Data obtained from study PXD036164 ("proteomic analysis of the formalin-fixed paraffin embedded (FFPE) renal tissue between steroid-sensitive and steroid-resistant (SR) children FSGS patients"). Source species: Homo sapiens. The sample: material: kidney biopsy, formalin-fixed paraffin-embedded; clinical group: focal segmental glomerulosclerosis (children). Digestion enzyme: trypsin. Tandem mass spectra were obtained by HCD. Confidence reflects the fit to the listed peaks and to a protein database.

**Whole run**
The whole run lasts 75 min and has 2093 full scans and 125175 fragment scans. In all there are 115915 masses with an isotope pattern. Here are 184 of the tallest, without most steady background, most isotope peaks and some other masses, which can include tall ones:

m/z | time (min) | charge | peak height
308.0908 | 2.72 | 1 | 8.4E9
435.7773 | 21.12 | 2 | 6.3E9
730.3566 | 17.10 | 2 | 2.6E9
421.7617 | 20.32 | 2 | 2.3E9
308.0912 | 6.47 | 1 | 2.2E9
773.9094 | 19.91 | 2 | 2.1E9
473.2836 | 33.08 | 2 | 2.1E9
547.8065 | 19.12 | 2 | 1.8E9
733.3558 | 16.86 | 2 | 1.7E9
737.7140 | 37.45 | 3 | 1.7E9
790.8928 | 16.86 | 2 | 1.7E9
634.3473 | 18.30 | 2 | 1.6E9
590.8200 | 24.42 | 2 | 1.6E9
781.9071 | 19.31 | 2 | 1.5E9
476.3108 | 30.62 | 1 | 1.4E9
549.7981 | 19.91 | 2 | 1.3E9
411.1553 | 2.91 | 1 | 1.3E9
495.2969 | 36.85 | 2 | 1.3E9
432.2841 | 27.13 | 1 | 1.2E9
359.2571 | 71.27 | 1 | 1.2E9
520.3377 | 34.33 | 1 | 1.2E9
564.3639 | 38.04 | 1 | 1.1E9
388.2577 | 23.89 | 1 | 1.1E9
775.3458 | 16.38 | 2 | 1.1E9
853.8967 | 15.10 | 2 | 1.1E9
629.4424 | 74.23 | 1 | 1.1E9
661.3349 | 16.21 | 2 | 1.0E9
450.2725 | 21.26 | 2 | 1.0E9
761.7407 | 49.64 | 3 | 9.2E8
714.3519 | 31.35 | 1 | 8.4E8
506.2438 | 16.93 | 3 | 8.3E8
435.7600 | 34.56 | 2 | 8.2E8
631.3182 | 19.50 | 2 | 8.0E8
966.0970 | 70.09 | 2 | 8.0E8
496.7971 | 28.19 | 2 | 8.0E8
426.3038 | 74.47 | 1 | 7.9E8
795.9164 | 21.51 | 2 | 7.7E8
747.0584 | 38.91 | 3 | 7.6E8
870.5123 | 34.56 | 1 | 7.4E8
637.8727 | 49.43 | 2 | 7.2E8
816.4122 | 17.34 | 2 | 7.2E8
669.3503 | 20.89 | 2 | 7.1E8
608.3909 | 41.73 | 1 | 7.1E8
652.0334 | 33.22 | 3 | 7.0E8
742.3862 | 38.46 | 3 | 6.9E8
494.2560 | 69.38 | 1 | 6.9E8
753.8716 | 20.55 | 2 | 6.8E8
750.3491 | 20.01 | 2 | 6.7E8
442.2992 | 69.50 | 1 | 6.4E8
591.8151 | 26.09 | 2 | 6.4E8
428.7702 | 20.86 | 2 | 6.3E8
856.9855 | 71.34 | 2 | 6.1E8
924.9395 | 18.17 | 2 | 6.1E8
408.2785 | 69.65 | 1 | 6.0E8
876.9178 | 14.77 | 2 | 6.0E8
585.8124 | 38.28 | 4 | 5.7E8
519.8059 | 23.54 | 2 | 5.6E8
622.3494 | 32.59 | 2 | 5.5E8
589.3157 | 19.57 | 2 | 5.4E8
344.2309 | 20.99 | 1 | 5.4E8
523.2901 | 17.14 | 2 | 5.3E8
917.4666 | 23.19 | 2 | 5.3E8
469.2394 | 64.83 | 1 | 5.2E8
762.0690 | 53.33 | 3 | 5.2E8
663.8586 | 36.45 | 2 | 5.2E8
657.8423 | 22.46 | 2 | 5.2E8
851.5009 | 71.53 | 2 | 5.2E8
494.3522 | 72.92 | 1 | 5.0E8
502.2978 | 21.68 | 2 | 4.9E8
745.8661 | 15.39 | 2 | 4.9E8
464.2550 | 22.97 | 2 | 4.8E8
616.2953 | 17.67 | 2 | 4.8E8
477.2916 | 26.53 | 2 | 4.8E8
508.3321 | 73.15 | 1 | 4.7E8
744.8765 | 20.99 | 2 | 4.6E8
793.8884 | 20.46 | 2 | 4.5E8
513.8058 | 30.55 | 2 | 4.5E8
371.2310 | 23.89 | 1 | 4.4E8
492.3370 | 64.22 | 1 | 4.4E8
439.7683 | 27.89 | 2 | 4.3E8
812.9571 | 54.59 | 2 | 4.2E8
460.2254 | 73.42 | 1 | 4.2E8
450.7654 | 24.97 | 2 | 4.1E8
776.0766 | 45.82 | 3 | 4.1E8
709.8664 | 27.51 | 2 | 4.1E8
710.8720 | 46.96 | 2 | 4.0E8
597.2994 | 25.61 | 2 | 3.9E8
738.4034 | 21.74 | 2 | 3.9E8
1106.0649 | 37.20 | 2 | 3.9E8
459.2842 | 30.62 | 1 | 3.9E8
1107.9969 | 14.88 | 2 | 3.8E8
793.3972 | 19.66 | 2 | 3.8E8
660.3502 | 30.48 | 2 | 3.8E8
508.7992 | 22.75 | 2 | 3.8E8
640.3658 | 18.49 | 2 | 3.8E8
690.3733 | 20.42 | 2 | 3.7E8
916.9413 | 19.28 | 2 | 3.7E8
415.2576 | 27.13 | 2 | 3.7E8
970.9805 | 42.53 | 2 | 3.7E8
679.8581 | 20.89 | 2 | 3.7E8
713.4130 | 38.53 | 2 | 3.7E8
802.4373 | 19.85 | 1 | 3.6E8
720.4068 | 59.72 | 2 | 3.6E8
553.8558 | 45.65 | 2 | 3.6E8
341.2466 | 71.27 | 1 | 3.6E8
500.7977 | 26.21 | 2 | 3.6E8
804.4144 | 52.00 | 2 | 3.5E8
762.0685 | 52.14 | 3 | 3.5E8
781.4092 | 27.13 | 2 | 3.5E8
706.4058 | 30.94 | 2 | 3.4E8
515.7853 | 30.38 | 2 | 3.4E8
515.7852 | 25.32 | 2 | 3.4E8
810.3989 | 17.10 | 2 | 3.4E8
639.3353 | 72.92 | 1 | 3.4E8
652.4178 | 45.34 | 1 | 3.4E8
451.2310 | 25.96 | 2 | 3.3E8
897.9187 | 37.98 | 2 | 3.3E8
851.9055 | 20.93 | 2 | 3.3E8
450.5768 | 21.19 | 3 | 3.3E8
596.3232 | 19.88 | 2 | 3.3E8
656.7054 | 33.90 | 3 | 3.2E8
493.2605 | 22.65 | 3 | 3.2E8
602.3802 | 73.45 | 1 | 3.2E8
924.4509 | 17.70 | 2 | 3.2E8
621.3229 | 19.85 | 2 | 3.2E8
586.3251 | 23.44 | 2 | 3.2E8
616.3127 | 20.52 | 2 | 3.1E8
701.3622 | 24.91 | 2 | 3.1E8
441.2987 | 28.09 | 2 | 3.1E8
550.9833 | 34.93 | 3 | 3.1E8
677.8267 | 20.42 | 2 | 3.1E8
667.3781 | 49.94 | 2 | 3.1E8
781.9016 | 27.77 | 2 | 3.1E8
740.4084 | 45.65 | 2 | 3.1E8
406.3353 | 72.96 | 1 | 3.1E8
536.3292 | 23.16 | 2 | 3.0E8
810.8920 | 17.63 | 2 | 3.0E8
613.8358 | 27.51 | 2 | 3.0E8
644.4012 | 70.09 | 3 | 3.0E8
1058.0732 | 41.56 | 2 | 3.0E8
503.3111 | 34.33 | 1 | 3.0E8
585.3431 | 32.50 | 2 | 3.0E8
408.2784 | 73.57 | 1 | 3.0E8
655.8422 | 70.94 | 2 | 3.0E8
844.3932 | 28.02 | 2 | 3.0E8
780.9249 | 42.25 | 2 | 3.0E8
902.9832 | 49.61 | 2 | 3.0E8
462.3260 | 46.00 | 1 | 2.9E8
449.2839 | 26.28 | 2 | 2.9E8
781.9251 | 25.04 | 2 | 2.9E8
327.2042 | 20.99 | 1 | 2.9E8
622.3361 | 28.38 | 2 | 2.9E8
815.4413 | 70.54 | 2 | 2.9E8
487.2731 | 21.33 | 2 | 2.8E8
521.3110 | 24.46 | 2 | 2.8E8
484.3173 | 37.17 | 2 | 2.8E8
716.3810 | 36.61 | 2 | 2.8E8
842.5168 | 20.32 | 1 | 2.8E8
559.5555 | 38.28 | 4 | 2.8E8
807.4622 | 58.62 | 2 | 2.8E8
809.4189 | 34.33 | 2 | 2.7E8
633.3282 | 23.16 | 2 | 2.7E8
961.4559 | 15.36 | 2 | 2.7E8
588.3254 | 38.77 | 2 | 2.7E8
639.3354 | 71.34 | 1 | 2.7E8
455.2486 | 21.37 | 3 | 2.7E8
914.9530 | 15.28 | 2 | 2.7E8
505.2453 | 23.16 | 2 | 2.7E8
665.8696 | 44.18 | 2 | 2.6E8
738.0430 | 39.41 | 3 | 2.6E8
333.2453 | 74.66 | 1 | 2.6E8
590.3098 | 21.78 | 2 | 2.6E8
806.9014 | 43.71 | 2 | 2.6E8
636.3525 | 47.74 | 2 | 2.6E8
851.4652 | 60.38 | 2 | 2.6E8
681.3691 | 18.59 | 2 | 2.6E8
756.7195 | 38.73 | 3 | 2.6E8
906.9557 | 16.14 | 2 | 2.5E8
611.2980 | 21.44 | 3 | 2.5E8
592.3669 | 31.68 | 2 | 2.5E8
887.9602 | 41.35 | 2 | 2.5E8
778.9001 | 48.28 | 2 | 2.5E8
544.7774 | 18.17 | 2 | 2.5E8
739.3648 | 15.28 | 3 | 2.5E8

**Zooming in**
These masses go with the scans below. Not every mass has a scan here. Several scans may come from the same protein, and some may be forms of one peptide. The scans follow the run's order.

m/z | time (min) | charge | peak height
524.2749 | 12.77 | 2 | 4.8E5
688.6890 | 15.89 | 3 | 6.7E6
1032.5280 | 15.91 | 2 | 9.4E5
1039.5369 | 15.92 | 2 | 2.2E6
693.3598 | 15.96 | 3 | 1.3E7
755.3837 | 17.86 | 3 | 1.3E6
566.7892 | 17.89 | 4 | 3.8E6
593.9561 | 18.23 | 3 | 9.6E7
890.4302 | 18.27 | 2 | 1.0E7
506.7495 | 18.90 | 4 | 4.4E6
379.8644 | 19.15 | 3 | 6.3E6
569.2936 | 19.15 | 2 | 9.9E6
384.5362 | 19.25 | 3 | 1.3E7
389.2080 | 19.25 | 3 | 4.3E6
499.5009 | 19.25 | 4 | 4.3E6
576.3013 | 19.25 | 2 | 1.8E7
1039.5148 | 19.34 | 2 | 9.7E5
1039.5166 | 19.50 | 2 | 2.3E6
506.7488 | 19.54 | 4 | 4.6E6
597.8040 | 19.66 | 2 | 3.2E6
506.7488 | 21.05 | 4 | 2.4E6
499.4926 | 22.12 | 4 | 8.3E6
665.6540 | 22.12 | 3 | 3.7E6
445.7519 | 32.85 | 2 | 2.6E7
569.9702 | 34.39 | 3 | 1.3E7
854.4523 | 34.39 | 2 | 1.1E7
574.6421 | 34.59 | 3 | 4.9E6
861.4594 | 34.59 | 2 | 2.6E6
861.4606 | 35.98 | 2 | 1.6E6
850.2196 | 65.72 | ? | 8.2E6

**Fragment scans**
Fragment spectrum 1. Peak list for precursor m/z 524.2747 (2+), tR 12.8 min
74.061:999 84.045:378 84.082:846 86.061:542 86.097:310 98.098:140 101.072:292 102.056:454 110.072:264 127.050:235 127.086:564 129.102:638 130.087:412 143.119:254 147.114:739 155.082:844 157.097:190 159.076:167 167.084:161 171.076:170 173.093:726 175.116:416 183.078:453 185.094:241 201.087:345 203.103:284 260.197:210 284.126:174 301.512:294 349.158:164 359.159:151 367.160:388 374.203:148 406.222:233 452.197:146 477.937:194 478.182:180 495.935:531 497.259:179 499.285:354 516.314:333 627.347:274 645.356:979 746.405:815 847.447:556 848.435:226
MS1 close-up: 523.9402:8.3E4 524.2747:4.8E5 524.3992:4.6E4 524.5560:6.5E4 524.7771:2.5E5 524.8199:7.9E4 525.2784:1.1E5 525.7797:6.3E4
Annotation:
y1 147.114
y2 260.197
y4 516.314
y5 645.356
y6 746.405
y7 847.447
b2 201.087
y1-H2O 129.102
y1-NH3 130.087
y4-NH3 499.285
y5-H2O 627.347
b2-H2O 183.078
b3-H2O 284.126
a1 102.056
a2 173.093
internal-TT-H2O 185.094
internal-TT 203.103
internal-TEQ 359.159
imm. T 74.061
imm. E-H2O 84.045
imm. K-NH3 84.082
imm. L/I 86.097
imm. Q 101.072
Plausible peptides:
#1 EATTEQQLK - 99%
Protein: Betaine--homocysteine S-methyltransferase 1 (BHMT, Q93088)

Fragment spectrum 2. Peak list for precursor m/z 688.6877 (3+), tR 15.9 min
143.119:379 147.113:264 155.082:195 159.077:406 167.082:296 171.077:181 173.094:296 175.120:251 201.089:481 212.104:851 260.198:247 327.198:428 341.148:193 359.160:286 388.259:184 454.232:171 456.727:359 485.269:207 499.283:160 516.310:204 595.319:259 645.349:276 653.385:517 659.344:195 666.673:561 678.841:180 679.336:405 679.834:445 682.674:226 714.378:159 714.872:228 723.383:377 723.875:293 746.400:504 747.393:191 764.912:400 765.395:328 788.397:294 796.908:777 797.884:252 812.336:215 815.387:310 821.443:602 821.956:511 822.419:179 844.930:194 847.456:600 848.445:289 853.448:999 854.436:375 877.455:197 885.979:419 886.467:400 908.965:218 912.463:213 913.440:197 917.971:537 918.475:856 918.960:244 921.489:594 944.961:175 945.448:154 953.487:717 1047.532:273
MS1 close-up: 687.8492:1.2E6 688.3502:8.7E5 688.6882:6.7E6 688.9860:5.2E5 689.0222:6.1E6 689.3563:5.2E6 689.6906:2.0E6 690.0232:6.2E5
Relative to scan 1, this peptide measures about 1016.51 Da heavier. The peaks in common include that scan's y1, y2, y4, y5, y6 and y7.
Annotation:
y1 147.113
y2 260.198
y3 388.259
y4 516.310
y5 645.349
y6 746.400
y7 847.456
y8 918.475
y9 1047.532
y10 2+ 595.319
y11 2+ 659.344
y12 2+ 723.383
y13 2+ 796.908
y14 2+ 853.448
y15 2+ 917.971
y16 2+ 953.487
b2 159.077
b4 359.160
y4-NH3 499.283
y12-H2O 2+ 714.378
y12-NH3 2+ 714.872
y13-NH3 2+ 788.397
y14-CH4SO 2+ 821.443
y14-NH3 2+ 844.930
y15-H2O 2+ 908.965
y16-CH4SO 2+ 921.489
y16-NH3 2+ 944.961
b3-H2O 212.104
b4-H2O 341.148
b5-H2O 454.232
p-H2O 3+ 682.674
internal-TA-H2O 155.082
internal-TA 173.094
internal-AE 201.089
Plausible peptides:
#1 GTAELM[Oxidation]QQK[Methyl]EATTEQQLK - 85%
#2 anything else - 15%
Protein: Betaine--homocysteine S-methyltransferase 1 (BHMT, Q93088)

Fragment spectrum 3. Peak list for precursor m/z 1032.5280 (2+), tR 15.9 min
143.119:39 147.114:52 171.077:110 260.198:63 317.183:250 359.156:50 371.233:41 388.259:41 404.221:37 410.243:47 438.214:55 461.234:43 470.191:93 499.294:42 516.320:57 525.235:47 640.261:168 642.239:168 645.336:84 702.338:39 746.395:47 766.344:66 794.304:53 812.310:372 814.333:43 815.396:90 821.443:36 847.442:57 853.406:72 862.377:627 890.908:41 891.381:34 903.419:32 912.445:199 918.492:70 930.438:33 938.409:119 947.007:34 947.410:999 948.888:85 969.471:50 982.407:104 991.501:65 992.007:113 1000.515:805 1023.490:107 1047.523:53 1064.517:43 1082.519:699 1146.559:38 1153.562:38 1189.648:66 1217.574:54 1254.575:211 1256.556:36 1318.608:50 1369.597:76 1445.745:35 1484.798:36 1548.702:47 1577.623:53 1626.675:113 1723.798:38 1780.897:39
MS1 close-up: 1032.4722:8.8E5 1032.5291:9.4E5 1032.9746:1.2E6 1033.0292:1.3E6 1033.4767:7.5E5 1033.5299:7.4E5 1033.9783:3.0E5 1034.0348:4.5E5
Annotation:
y1 147.114
y2 260.198
y3 388.259
y4 516.320
y6 746.395
y7 847.442
y8 918.492
y9 1047.523
y10 1189.648
y12 1445.745
b4 359.156
b10 1146.559
b11 1217.574
b12 1318.608
b14 1548.702
y3-NH3 371.233
y4-NH3 499.294
b14-NH3 2+ 766.344
p-CH4SO 2+ 1000.515
Plausible peptides:
#1 GTAELM[Oxidation]QQK[Methyl]EATTEQQLK - 40%
#2 anything else - 60%
Protein: Betaine--homocysteine S-methyltransferase 1 (BHMT, Q93088), if the peptide is right

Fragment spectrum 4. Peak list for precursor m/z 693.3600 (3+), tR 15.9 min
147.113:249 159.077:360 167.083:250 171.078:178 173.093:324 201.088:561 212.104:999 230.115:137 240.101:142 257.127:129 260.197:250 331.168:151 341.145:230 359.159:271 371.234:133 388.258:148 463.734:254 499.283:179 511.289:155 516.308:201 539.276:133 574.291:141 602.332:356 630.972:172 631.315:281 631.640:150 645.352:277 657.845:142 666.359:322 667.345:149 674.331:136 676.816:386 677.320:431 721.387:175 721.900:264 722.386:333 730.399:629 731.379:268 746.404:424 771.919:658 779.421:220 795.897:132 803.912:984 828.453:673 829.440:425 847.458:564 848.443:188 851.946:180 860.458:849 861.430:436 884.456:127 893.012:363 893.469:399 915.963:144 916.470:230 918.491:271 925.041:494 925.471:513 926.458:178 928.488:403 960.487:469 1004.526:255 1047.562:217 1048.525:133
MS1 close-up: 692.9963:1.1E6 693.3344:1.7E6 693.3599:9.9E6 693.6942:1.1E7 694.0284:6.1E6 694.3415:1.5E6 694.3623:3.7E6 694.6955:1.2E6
Relative to scan 2, the neutral mass is about 14.02 Da heavier. Shared peaks include scan 2's y1, y2, y3, y4, y5, y6, y7 and y8. Moved by the same mass, divided by the ion's charge: that scan's y10 2+ to 602.332, y11 2+ to 666.359, y12 2+ to 730.399, y13 2+ to 803.912, y14 2+ to 860.458.
Annotation:
y1 147.113
y2 260.197
y3 388.258
y4 516.308
y5 645.352
y6 746.404
y7 847.458
y8 918.491
y10 2+ 602.332
y11 2+ 666.359
y12 2+ 730.399
y13 2+ 803.912
y14 2+ 860.458
y16 2+ 960.487
b2 159.077
b3 230.115
b4 359.159
y3-NH3 371.234
y4-NH3 499.283
y7-H2O 829.440
y11-NH3 2+ 657.845
y12-H2O 2+ 721.387
y14-CH4SO 2+ 828.453
y14-NH3 2+ 851.946
y15-H2O 2+ 915.963
y15-NH3 2+ 916.470
y16-CH4SO 2+ 928.488
b3-H2O 212.104
b4-H2O 341.145
internal-TA 173.093
internal-AE 201.088
internal-QQ 257.127
Plausible peptides:
#1 GTAELM[Oxidation]QQK[Methyl]E[Methyl]ATTEQQLK - 90%
Protein: Betaine--homocysteine S-methyltransferase 1 (BHMT, Q93088)

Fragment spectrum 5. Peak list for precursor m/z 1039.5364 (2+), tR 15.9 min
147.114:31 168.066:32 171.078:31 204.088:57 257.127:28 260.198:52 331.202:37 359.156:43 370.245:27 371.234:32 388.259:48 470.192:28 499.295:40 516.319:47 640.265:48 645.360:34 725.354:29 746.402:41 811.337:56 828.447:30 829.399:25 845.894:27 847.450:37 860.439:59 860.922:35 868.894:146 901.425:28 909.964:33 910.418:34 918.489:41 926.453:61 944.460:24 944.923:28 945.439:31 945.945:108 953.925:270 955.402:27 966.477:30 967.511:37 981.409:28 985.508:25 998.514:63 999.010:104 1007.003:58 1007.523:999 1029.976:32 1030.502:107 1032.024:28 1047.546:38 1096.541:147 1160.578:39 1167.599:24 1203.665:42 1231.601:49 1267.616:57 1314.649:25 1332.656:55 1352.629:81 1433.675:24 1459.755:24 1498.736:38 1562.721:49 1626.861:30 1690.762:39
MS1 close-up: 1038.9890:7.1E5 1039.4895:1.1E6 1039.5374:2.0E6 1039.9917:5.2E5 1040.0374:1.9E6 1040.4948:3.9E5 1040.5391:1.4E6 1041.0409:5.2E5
Same neutral mass as scan 4, in a different charge state and at about the same time. A modification may sit on another residue here, which would move the fragments between the two sites. Shared peaks include that scan's y2, y3, y4, y5, y6, y7, y8 and y14 2+.
Annotation:
y1 147.114
y2 260.198
y3 388.259
y4 516.319
y5 645.360
y6 746.402
y7 847.450
y8 918.489
y9 1047.546
y10 1203.665
y12 1459.755
y14 2+ 860.439
b4 359.156
b10 1160.578
b11 1231.601
b12 1332.656
b13 1433.675
b14 1562.721
b15 1690.762
b15 2+ 845.894
b17 2+ 966.477
y3-H2O 370.245
y3-NH3 371.234
y4-NH3 499.295
b11-CH4SO 1167.599
b12-H2O 1314.649
b14-CH4SO 1498.736
b16-NH3 2+ 901.425
p-CH4SO 2+ 1007.523
p-H2O 2+ 1030.502
Plausible peptides:
#1 GTAELM[Oxidation]QQK[Dimethyl]EATTEQQLK - 90%
Protein: Betaine--homocysteine S-methyltransferase 1 (BHMT, Q93088)

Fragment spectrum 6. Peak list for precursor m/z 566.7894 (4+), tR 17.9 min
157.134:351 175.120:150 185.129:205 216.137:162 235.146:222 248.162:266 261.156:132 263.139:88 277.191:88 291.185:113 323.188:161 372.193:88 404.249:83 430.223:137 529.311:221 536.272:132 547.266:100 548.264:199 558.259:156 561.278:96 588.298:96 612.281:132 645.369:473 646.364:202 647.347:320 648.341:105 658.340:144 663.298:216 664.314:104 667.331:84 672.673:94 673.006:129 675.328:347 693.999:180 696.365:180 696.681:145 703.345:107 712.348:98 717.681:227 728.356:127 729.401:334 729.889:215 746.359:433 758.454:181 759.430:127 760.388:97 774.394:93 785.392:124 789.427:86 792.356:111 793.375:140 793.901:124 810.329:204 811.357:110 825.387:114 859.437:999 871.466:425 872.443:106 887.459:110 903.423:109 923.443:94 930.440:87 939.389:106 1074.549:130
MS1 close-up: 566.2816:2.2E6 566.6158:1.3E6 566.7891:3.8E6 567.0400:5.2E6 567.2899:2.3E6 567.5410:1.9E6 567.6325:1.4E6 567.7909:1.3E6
Annotation:
y2 248.162
y4 404.249
y6 647.347
y10 1074.549
y19 3+ 693.999
y20 3+ 717.681
b2 185.129
b8 859.437
b8 2+ 430.223
b13 2+ 703.345
a2 157.134
Plausible peptides:
#1 IASGRPYNPSM[Oxidation]SKPDGWGVTK - 90%
Protein: Betaine--homocysteine S-methyltransferase 1 (BHMT, Q93088)

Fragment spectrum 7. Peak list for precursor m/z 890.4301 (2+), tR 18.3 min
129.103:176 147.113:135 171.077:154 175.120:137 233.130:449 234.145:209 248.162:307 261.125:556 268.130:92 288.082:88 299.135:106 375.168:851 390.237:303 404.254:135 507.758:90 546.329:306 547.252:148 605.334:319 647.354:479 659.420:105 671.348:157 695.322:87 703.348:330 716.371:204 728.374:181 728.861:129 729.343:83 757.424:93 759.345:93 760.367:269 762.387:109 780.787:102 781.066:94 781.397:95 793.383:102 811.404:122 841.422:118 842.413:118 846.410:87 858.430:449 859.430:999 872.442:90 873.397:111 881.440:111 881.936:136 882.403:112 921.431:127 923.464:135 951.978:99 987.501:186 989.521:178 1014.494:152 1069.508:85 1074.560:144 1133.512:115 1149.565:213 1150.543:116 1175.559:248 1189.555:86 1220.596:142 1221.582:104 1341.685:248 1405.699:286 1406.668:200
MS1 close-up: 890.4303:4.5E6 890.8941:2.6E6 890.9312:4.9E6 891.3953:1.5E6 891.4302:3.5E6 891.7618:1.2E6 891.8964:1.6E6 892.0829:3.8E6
Against scan 6, this peptide measures about 484.28 Da lighter. Recurring here: that scan's y2, y4, y6 and y10.
Annotation:
y1 147.113
y2 248.162
y4 404.254
y6 647.354
y7 762.387
y8 859.430
y10 1074.560
y11 1221.582
y13 1405.699
y13 2+ 703.348
y14 2+ 760.367
b2 261.125
b3 375.168
b8 921.431
b10 1133.512
y1-H2O 129.103
y8-H2O 841.422
y8-NH3 842.413
y13-CH4SO 1341.685
y13-CH4SO 2+ 671.348
y14-CH4SO 2+ 728.374
b10-CH4SO 1069.508
a2 233.130
p-CH4SO 2+ 858.430
p-H2O 2+ 881.440
internal-NPS 299.135
p-H2O 2+ isotope 881.936
Plausible peptides:
#1 PYNPSM[Oxidation]SKPDGWGVTK - 95%
Protein: Betaine--homocysteine S-methyltransferase 1 (BHMT, Q93088)

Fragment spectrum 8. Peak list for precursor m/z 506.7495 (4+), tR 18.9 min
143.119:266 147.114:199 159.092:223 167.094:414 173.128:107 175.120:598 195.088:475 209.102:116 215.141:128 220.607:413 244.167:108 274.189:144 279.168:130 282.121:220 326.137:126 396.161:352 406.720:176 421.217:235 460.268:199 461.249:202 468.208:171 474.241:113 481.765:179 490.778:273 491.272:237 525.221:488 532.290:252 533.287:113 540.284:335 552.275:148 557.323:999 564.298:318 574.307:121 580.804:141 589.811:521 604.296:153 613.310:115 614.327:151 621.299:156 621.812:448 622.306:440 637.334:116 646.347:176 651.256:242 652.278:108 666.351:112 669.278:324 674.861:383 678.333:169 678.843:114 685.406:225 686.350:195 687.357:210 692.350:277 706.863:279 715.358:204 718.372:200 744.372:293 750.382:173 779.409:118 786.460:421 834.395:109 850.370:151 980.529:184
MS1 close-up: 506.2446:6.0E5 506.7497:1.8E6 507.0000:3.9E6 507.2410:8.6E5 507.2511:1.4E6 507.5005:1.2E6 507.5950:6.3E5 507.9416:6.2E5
Annotation:
y1 175.120
y2 274.189
y3 460.268
y4 557.323
y4 2+ 279.168
y5 685.406
y6 786.460
y7 980.529
y7 2+ 490.778
y8 2+ 564.298
y9 2+ 621.812
y11 2+ 706.863
y12 2+ 750.382
b2 195.088
b3 282.121
b4 468.208
b5 525.221
b7 669.278
y4-NH3 540.284
y7-H2O 2+ 481.765
y9-CH4SO 2+ 589.811
y11-CH4SO 2+ 674.861
b7-H2O 651.256
b7-H2O 2+ 326.137
a2 167.094
imm. W 159.092
Plausible peptides:
#1 HGSWGSGLDM[Oxidation]H[Carbamidomethyl]TKPWVR - 90%
Protein: Betaine--homocysteine S-methyltransferase 1 (BHMT, Q93088)

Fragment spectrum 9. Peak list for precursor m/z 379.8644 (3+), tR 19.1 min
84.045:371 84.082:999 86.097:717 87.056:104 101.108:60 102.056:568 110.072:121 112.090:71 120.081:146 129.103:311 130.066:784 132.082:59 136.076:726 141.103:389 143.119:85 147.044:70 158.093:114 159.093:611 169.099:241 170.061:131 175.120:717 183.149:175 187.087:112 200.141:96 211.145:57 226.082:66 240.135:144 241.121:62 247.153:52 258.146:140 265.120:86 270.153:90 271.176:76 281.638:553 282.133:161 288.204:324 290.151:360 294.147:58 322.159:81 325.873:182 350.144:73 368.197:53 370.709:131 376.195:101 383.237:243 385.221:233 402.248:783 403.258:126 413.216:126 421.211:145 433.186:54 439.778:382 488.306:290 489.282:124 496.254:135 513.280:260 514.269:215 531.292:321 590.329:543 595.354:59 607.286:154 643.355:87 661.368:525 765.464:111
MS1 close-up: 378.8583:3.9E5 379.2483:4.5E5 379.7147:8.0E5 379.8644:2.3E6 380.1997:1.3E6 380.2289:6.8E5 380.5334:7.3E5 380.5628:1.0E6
Annotation:
y1 175.120
y2 288.204
y3 402.248
y4 531.292
b2 258.146
b3 421.211
b4 607.286
y1-NH3 158.093
y2-NH3 271.176
y3-NH3 385.221
y4-H2O 513.280
y4-NH3 514.269
b2-H2O 240.135
b2-NH3 241.121
a1 101.108
imm. E-H2O 84.045
imm. K-NH3 84.082
imm. L/I 86.097
imm. N 87.056
imm. E 102.056
imm. Y 136.076
imm. W 159.093
Plausible peptides:
#1 KEYWENLR - 99%
Protein: Betaine--homocysteine S-methyltransferase 1 (BHMT, Q93088)

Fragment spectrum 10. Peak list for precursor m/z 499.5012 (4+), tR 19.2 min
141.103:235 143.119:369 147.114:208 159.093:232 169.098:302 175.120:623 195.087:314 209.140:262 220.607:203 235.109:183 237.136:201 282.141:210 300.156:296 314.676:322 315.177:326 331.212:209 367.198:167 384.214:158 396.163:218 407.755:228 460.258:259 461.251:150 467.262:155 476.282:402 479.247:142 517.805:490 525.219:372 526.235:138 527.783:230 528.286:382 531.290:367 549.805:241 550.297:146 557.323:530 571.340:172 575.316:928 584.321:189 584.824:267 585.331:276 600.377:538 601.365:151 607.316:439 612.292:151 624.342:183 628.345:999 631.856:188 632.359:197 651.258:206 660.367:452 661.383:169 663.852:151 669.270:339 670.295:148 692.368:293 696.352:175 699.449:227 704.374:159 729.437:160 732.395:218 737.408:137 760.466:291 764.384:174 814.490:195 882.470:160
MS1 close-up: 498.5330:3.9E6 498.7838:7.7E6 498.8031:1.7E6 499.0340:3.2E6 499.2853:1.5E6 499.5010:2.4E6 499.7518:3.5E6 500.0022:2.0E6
Against scan 8, the neutral mass is about 28.99 Da lighter. Shared peaks include scan 8's b2, b5, b7, y1, y3 and y4. Moved by the same mass, divided by the ion's charge: scan 8's y7 2+ to 476.282, y8 2+ to 549.805, y9 2+ to 607.316, y11 2+ to 692.368.
Annotation:
y1 175.120
y3 460.258
y4 557.323
y6 814.490
y6 2+ 407.755
y7 2+ 476.282
y8 2+ 549.805
y9 2+ 607.316
y10 2+ 663.852
y11 2+ 692.368
y13 2+ 764.384
b2 195.087
b5 525.219
b7 669.270
y9-CH4SO 2+ 575.316
y10-CH4SO 2+ 631.856
y11-CH4SO 2+ 660.367
y13-CH4SO 2+ 732.395
b7-H2O 651.258
imm. W 159.093
y10-CH4SO 2+ isotope 632.359
Plausible peptides:
#1 HGSWGSGLDM[Oxidation]HTK[Dimethyl]PWVR - 90%
Protein: Betaine--homocysteine S-methyltransferase 1 (BHMT, Q93088)

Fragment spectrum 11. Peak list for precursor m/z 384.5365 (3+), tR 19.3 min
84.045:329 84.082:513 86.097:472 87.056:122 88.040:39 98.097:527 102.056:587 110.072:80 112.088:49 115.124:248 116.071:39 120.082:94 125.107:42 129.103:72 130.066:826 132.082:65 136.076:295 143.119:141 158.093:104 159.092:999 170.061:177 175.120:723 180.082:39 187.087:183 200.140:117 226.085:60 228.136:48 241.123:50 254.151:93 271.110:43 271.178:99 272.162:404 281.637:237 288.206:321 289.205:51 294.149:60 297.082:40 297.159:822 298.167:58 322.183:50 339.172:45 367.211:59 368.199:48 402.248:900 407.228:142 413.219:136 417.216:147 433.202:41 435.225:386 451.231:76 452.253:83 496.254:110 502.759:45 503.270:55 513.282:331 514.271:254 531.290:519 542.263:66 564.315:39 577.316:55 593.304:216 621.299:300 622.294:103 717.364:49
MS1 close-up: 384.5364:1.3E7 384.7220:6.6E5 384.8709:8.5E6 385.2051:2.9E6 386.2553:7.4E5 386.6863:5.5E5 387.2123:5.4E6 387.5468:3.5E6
Compared with scan 9, the neutral mass is about 14.02 Da heavier. Recurring here: that scan's y1, y2, y3 and y4. Moved by the same mass: scan 9's b2 to 272.162, b3 to 435.225, b4 to 621.299.
Annotation:
y1 175.120
y2 288.206
y3 402.248
y4 531.290
y5 717.364
y6 3+ 294.149
b2 272.162
b3 435.225
b4 621.299
y1-NH3 158.093
y2-NH3 271.178
y4-H2O 513.282
y4-NH3 514.271
b2-H2O 254.151
b3-H2O 417.216
a1 115.124
a3 407.228
internal-NL-CO 200.140
internal-NL 228.136
imm. E-H2O 84.045
imm. L/I 86.097
imm. N 87.056
imm. E 102.056
imm. R-NH3 112.088
imm. Y 136.076
imm. W 159.092
Plausible peptides:
#1 K[Methyl]EYWENLR - 85%
#2 KE[Methyl]YWENLR - 5%
Protein: Betaine--homocysteine S-methyltransferase 1 (BHMT, Q93088)

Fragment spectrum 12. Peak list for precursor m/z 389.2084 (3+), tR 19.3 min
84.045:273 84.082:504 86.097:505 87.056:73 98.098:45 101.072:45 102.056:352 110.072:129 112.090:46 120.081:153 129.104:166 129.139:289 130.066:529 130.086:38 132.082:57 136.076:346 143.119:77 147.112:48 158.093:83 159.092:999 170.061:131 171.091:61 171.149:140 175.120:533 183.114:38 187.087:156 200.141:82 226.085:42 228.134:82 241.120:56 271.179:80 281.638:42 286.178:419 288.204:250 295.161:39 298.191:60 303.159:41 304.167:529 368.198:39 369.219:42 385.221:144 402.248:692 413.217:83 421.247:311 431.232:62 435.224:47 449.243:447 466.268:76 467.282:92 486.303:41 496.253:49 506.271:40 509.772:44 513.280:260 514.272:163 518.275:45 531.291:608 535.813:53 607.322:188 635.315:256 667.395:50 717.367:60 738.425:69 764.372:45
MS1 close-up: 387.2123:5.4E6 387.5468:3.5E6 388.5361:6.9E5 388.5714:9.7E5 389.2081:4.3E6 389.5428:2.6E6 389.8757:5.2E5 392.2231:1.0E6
Against scan 11, the neutral mass is about 14.02 Da heavier. The peaks in common include scan 11's y1, y2, y3, y4 and y5. Shifted by that mass: that scan's b2 to 286.178, b3 to 449.243.
Annotation:
y1 175.120
y2 288.204
y3 402.248
y4 531.291
y5 717.367
b2 286.178
b3 449.243
b5 764.372
b7 2+ 496.253
y1-NH3 158.093
y2-NH3 271.179
y3-NH3 385.221
y4-H2O 513.280
b3-H2O 431.232
a3 421.247
internal-NL-CO 200.141
internal-NL 228.134
imm. E-H2O 84.045
imm. L/I 86.097
imm. N 87.056
imm. E 102.056
imm. Y 136.076
imm. W 159.092
Plausible peptides:
#1 K[Methyl]E[Methyl]YWENLR - 90%
Protein: Betaine--homocysteine S-methyltransferase 1 (BHMT, Q93088)

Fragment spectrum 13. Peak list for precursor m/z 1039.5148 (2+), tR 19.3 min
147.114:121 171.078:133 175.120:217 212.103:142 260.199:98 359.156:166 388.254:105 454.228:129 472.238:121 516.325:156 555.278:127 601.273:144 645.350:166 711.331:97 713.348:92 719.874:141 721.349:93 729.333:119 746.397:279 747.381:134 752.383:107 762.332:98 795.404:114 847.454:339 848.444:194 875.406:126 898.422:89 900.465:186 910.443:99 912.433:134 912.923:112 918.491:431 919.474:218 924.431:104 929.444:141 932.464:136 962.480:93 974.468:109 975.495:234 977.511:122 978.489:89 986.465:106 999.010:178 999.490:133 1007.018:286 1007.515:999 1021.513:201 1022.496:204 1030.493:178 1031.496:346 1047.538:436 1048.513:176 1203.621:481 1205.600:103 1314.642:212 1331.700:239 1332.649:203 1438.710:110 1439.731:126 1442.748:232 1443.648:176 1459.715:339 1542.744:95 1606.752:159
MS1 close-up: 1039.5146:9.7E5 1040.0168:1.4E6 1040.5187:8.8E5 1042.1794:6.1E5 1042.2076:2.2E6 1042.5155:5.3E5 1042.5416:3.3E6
The same neutral mass as scan 4, at another charge, but 3 min later. A modification may sit on another residue here, which would move the fragments between the two sites. The peaks in common include that scan's b4, y1, y2, y3, y5, y6, y7 and y8.
Annotation:
y1 147.114
y2 260.199
y3 388.254
y5 645.350
y6 746.397
y7 847.454
y8 918.491
y9 1047.538
y10 1203.621
y11 1331.700
y12 1459.715
y13 1606.752
b4 359.156
b5 472.238
b8 875.406
b9 1031.496
y8-H2O 900.465
y11-NH3 1314.642
b3-H2O 212.103
b5-H2O 454.228
b6-CH4SO 555.278
b6-H2O 601.273
b7-H2O 729.333
p-CH4SO 2+ 1007.515
p-H2O 2+ 1030.493
Plausible peptides:
#1 GTAELM[Oxidation]QQK[Formyl]EATTEQQLK - 90%
Protein: Betaine--homocysteine S-methyltransferase 1 (BHMT, Q93088)

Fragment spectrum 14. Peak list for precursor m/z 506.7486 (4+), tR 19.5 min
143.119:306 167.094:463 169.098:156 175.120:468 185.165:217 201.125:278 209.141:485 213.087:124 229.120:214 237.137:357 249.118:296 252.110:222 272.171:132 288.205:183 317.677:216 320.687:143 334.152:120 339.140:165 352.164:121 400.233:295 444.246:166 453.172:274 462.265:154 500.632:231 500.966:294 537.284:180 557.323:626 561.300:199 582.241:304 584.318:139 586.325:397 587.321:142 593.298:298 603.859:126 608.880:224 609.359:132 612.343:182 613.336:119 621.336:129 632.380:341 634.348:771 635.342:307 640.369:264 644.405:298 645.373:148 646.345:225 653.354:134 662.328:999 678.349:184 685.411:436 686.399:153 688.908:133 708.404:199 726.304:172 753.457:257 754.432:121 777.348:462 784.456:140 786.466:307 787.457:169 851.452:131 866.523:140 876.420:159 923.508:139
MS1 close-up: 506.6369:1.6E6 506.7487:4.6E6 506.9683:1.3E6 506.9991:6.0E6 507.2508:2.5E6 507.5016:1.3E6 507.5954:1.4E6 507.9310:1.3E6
Annotation:
y1 175.120
y4 557.323
y5 685.411
y6 786.466
y7 923.508
y7 2+ 462.265
y9 2+ 593.298
y11 2+ 678.349
b2 252.110
b3 339.140
b5 582.241
b7 726.304
y9-CH4SO 2+ 561.300
a1 167.094
Plausible peptides:
#1 H[Carbamidomethyl]GSWGSGLDM[Oxidation]HTKPWVR - 50%
#2 [Carbamidomethyl]-HGSWGSGLDM[Oxidation]HTKPWVR - 25%
#3 anything else - 25%
Protein: Betaine--homocysteine S-methyltransferase 1 (BHMT, Q93088), if the peptide is right

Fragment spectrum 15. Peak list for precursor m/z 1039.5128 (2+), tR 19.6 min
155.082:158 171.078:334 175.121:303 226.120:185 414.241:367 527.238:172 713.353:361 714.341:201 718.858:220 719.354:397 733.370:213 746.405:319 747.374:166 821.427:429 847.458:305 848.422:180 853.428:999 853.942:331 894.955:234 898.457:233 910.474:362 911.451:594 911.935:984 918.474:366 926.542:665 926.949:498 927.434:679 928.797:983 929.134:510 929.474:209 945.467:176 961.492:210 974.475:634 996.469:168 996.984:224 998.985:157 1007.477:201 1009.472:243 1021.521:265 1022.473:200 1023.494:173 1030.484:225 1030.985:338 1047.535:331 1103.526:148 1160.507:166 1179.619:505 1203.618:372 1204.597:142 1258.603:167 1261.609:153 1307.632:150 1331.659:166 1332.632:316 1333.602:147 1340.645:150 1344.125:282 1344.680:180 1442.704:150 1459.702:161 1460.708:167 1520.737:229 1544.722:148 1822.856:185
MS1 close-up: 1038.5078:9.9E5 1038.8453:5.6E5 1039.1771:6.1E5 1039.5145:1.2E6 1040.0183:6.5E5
Annotation:
y6 746.405
y7 847.458
y8 918.474
y9 1047.535
y10 1203.618
y11 1331.659
b10 1160.507
b12 1332.632
y12-NH3 1442.704
p-H2O 2+ 1030.484
p-NH3 2+ 1030.985
Plausible peptides:
#1 GTAELM[Oxidation]QQK[Formyl]EATTEQQLK - 40%
#2 anything else - 60%
Protein: Betaine--homocysteine S-methyltransferase 1 (BHMT, Q93088), if the peptide is right

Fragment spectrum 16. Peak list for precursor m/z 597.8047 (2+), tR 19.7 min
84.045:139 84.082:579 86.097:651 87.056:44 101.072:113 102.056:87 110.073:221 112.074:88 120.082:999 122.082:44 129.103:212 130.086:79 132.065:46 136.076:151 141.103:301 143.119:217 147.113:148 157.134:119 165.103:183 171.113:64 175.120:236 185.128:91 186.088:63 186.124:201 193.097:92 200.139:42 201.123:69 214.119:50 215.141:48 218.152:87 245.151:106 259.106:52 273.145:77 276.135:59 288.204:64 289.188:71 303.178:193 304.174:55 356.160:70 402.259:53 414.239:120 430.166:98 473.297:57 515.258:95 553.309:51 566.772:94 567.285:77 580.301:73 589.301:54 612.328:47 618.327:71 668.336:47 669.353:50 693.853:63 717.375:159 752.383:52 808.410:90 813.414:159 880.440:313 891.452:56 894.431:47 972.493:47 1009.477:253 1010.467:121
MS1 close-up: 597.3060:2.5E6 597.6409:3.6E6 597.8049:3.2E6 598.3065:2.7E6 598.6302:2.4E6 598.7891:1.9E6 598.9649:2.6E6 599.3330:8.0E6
Annotation:
y1 175.120
y2 288.204
y5 717.375
y6 880.440
y7 1009.477
p-NH3 2+ 589.301
imm. E-H2O 84.045
imm. L/I 86.097
imm. N 87.056
imm. E 102.056
imm. Y 136.076
Plausible peptides:
#1 K[Carbamidomethyl]EYWENLR - 45%
#2 [Carbamidomethyl]-KEYWENLR - 45%
Protein: Betaine--homocysteine S-methyltransferase 1 (BHMT, Q93088)

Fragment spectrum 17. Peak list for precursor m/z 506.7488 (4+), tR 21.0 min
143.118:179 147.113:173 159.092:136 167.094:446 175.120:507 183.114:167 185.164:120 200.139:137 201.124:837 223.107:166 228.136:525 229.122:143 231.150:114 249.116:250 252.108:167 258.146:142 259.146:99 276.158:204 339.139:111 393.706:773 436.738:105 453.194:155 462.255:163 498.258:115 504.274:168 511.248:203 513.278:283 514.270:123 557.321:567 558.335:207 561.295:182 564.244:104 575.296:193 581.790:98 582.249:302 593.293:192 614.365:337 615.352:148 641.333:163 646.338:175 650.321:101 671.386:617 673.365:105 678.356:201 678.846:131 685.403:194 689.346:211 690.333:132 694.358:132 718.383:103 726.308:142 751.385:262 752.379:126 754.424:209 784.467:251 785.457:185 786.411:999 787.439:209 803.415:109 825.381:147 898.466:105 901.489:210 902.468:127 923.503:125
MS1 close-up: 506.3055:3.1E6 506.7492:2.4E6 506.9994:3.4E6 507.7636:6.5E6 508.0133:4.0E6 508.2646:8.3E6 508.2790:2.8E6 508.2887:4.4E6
Annotation:
y1 175.120
y4 557.321
y5 685.403
y7 923.503
y7 2+ 462.255
y9 2+ 593.293
y11 2+ 678.356
b2 252.108
b3 339.139
b5 582.249
b7 726.308
y9-CH4SO 2+ 561.295
y10-NH3 2+ 641.333
a1 167.094
internal-SGL 258.146
internal-TKPW 513.278
imm. W 159.092
Plausible peptides:
#1 H[Carbamidomethyl]GSWGSGLDM[Oxidation]HTKPWVR - 40%
#2 [Carbamidomethyl]-HGSWGSGLDM[Oxidation]HTKPWVR - 30%
#3 anything else - 30%
Protein: Betaine--homocysteine S-methyltransferase 1 (BHMT, Q93088), if the peptide is right

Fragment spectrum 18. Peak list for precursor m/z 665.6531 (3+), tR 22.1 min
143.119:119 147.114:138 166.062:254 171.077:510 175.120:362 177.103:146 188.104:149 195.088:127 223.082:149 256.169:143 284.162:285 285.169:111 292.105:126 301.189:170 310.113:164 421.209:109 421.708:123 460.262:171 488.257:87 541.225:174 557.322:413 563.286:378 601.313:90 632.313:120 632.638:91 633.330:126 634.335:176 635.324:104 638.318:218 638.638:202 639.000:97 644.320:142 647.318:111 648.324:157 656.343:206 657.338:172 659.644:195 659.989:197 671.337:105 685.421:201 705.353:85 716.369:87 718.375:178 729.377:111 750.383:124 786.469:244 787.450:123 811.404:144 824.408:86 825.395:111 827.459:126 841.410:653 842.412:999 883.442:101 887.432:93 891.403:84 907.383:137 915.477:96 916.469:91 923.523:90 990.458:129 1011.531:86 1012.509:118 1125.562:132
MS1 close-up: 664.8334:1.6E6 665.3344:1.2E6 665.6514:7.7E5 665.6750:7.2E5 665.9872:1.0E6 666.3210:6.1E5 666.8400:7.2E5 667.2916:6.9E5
Compared with scan 8, the neutral mass is about 29.03 Da lighter. The peaks in common include that scan's y1, y3, y4, y5 and y6. Moved by the same mass: that scan's b2 to 166.062 (b1 here).
Annotation:
y1 175.120
y3 460.262
y4 557.322
y5 685.421
y6 786.469
y7 923.523
y13 2+ 750.383
b1 166.062
b2 223.082
b3 310.113
y13-CH4SO 2+ 718.375
b3-H2O 292.105
b9-H2O 907.383
a2 195.088
p-CH4SO 3+ 644.320
p-H2O 3+ 659.644
Plausible peptides:
#1 [Formyl]-HGSWGSGLDM[Oxidation]HTKPWVR - 90%
Protein: Betaine--homocysteine S-methyltransferase 1 (BHMT, Q93088)

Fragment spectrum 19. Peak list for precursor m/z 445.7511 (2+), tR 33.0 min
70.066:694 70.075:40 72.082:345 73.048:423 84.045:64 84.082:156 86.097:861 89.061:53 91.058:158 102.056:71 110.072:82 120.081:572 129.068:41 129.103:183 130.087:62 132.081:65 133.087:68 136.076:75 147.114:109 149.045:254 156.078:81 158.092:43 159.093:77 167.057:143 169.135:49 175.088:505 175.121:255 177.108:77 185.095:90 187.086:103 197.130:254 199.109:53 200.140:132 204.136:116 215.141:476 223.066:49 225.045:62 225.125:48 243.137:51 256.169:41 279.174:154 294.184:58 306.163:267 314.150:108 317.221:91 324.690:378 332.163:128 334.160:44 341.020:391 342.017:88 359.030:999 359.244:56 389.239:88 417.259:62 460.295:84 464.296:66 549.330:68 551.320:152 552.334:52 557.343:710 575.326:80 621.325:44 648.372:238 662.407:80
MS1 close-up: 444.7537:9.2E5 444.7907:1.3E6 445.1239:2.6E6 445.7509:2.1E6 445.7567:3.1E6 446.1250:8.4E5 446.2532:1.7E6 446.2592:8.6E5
Annotation: none
Plausible peptides: unidentified

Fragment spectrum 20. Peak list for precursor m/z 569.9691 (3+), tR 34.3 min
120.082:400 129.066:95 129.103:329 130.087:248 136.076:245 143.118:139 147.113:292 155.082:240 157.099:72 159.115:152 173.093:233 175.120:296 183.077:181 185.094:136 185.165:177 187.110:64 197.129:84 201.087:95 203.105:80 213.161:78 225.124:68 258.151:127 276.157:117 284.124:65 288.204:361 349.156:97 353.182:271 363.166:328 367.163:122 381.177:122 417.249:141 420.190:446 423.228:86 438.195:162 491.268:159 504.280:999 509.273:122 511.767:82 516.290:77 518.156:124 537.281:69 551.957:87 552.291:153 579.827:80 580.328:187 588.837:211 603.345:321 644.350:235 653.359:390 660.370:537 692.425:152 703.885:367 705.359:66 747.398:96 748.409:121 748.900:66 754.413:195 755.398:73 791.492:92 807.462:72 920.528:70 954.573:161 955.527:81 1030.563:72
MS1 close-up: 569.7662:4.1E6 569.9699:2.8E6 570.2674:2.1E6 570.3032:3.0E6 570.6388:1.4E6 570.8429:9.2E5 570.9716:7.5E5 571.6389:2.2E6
Annotation:
y1 147.113
y2 276.157
y3 423.228
y6 807.462
y9 2+ 588.837
y10 2+ 653.359
y11 2+ 703.885
y12 2+ 754.413
b2 201.087
y1-H2O 129.103
y1-NH3 130.087
y8-NH3 2+ 516.290
y9-H2O 2+ 579.827
y9-NH3 2+ 580.328
y10-H2O 2+ 644.350
b2-H2O 183.077
b3-H2O 284.124
a2 173.093
imm. F 120.082
Plausible peptides:
#1 EATTEQQLK[Methyl]ELFEK - 65%
#2 EATTEQQLKE[Methyl]LFEK - 25%
Protein: Betaine--homocysteine S-methyltransferase 1 (BHMT, Q93088)

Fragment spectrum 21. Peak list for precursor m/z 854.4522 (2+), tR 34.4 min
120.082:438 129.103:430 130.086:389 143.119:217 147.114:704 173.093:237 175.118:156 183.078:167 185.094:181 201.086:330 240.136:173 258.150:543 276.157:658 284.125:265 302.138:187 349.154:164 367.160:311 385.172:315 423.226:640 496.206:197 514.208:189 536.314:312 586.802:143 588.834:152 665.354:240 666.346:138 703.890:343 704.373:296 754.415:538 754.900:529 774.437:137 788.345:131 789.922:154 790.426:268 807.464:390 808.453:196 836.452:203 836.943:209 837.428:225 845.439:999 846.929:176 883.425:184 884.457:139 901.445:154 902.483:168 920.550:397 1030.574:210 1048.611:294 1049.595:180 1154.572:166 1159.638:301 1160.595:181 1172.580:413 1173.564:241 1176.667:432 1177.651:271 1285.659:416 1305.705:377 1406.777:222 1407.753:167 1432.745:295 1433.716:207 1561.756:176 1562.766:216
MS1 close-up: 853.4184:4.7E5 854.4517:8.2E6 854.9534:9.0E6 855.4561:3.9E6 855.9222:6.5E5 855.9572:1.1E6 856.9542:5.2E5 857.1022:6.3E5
Relative to scan 1, this peptide measures about 660.35 Da heavier. Recurring here: that scan's b2 and y1. Moved by the same mass: scan 1's y2 to 920.550 (y7 here), y4 to 1176.667 (y9 here), y5 to 1305.705 (y10 here), y6 to 1406.777 (y11 here).
Annotation:
y1 147.114
y2 276.157
y3 423.226
y4 536.314
y5 665.354
y6 807.464
y7 920.550
y8 1048.611
y9 1176.667
y9 2+ 588.834
y10 1305.705
y11 1406.777
y11 2+ 703.890
y12 2+ 754.415
y13 2+ 789.922
b2 201.086
b3 302.138
b7 788.345
b8 901.445
b10 1172.580
b10 2+ 586.802
b11 1285.659
b12 1432.745
b13 1561.756
y1-H2O 129.103
y1-NH3 130.086
y2-H2O 258.150
y6-NH3 790.426
y8-H2O 1030.574
y9-NH3 1159.638
b2-H2O 183.078
b3-H2O 284.125
b4-H2O 385.172
b5-H2O 514.208
b8-H2O 883.425
b10-H2O 1154.572
a2 173.093
p-H2O 2+ 845.439
imm. F 120.082
b13 isotope 1562.766
Plausible peptides:
#1 EATTEQQLK[Methyl]ELFEK - 90%
Protein: Betaine--homocysteine S-methyltransferase 1 (BHMT, Q93088)

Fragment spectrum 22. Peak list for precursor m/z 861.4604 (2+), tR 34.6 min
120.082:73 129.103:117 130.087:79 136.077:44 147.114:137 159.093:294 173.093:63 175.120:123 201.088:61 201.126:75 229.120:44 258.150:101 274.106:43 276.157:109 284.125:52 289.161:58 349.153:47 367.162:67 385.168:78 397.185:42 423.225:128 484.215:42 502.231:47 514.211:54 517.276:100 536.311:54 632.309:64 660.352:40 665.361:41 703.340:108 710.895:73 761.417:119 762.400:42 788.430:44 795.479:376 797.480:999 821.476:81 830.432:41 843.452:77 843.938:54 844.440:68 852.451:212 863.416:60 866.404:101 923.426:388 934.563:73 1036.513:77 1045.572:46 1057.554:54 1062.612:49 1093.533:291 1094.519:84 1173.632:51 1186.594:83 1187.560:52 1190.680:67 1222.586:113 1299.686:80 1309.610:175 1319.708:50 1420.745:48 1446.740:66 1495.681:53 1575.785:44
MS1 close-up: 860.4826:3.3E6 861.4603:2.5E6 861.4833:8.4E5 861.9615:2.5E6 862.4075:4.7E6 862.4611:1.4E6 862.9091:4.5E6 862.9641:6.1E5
Compared with scan 21, this peptide measures about 14.02 Da heavier. Recurring here: that scan's b2, y1, y2, y3, y4 and y5. Shifted by that mass: scan 21's b10 to 1186.594, b11 to 1299.686, b12 to 1446.740, b13 to 1575.785, y6 to 821.476.
Annotation:
y1 147.114
y2 276.157
y3 423.225
y4 536.311
y5 665.361
y6 821.476
y7 934.563
y8 1062.612
y9 1190.680
y10 1319.708
y10 2+ 660.352
y11 1420.745
y11 2+ 710.895
y12 2+ 761.417
b2 201.088
b9 1057.554
b10 1186.594
b11 1299.686
b12 1446.740
b13 1575.785
y1-H2O 129.103
y1-NH3 130.087
y8-NH3 1045.572
y9-NH3 1173.632
y13-NH3 2+ 788.430
b3-H2O 284.125
b4-H2O 385.168
b5-H2O 514.211
a2 173.093
p-H2O 2+ 852.451
imm. F 120.082
Plausible peptides:
#1 EATTEQQLK[Dimethyl]ELFEK - 90%
Protein: Betaine--homocysteine S-methyltransferase 1 (BHMT, Q93088)

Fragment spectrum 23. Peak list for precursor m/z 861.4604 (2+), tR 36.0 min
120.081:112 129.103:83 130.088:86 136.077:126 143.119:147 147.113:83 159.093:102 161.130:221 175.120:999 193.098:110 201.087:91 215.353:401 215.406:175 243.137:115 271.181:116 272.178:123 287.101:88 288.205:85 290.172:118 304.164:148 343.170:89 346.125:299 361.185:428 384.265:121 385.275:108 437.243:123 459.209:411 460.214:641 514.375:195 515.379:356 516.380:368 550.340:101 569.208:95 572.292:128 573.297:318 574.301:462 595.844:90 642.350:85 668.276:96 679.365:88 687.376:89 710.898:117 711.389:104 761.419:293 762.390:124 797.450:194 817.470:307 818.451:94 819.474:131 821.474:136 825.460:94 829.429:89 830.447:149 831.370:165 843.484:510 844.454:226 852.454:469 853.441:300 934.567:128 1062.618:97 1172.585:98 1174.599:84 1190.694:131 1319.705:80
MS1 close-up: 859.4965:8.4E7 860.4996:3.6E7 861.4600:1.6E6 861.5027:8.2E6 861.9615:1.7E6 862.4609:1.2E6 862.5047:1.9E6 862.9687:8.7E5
Compared with scan 21, the neutral mass is about 14.02 Da heavier. Recurring here: that scan's b2, b10 and y1. Shifted by that mass: scan 21's y2 to 290.172, y3 to 437.243, y5 to 679.365, y6 to 821.474, y7 to 934.567.
Annotation:
y1 147.113
y2 290.172
y3 437.243
y5 679.365
y6 821.474
y7 934.567
y8 1062.618
y9 1190.694
y9 2+ 595.844
y10 1319.705
y11 2+ 710.898
y12 2+ 761.419
b2 201.087
b10 1172.585
y1-H2O 129.103
y1-NH3 130.088
p-H2O 2+ 852.454
imm. F 120.081
Plausible peptides:
#1 EATTEQQLK[Methyl]ELFE[Methyl]K - 70%
#2 EATTEQQLK[Methyl]ELFEK[Methyl] - 15%
#3 anything else - 15%
Protein: Betaine--homocysteine S-methyltransferase 1 (BHMT, Q93088)

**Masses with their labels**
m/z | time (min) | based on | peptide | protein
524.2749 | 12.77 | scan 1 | EATTEQQLK | BHMT
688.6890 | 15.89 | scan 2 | GTAELM[Oxidation]QQK[Methyl]EATTEQQLK | BHMT
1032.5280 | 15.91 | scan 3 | GTAELM[Oxidation]QQK[Methyl]EATTEQQLK (only a guess) | BHMT, if the peptide is right
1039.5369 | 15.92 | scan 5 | GTAELM[Oxidation]QQK[Dimethyl]EATTEQQLK | BHMT
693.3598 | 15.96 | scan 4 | GTAELM[Oxidation]QQK[Methyl]E[Methyl]ATTEQQLK | BHMT
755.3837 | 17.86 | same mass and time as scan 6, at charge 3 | IASGRPYNPSM[Oxidation]SKPDGWGVTK | BHMT
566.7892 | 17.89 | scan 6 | IASGRPYNPSM[Oxidation]SKPDGWGVTK | BHMT
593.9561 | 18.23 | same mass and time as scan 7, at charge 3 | PYNPSM[Oxidation]SKPDGWGVTK | BHMT
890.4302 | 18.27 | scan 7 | PYNPSM[Oxidation]SKPDGWGVTK | BHMT
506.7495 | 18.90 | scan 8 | HGSWGSGLDM[Oxidation]H[Carbamidomethyl]TKPWVR | BHMT
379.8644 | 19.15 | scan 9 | KEYWENLR | BHMT
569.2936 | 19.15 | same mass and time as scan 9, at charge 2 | KEYWENLR | BHMT
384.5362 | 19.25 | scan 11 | K[Methyl]EYWENLR (site uncertain) | BHMT
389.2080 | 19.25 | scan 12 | K[Methyl]E[Methyl]YWENLR | BHMT
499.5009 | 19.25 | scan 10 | HGSWGSGLDM[Oxidation]HTK[Dimethyl]PWVR | BHMT
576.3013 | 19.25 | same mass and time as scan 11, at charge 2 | K[Methyl]EYWENLR (site uncertain) | BHMT
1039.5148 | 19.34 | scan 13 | GTAELM[Oxidation]QQK[Formyl]EATTEQQLK | BHMT
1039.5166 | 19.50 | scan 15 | GTAELM[Oxidation]QQK[Formyl]EATTEQQLK (only a guess) | BHMT, if the peptide is right
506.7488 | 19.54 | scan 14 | H[Carbamidomethyl]GSWGSGLDM[Oxidation]HTKPWVR (only a guess) | BHMT, if the peptide is right
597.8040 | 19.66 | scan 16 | K[Carbamidomethyl]EYWENLR (site uncertain) | BHMT
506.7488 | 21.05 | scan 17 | H[Carbamidomethyl]GSWGSGLDM[Oxidation]HTKPWVR (only a guess) | BHMT, if the peptide is right
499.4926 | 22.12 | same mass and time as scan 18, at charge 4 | [Formyl]-HGSWGSGLDM[Oxidation]HTKPWVR | BHMT
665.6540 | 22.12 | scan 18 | [Formyl]-HGSWGSGLDM[Oxidation]HTKPWVR | BHMT
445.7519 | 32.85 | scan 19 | unlabelled | -
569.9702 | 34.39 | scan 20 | EATTEQQLK[Methyl]ELFEK (site uncertain) | BHMT
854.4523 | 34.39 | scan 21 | EATTEQQLK[Methyl]ELFEK | BHMT
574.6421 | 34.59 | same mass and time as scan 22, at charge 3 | EATTEQQLK[Dimethyl]ELFEK | BHMT
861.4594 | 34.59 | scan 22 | EATTEQQLK[Dimethyl]ELFEK | BHMT
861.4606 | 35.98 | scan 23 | EATTEQQLK[Methyl]ELFE[Methyl]K (site uncertain) | BHMT
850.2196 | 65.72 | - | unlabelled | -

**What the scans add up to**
- Scans 1, 2, 4, 5, 6, 7, 8, 9, 10, 11, 12, 13, 16, 18, 20, 21, 22 and 23: 7 peptides of Betaine--homocysteine S-methyltransferase 1 (BHMT, Q93088). These scans cover residues 328-344 and 349-400 of its 406 residues. Scans 3, 14, 15 and 17 may belong here too.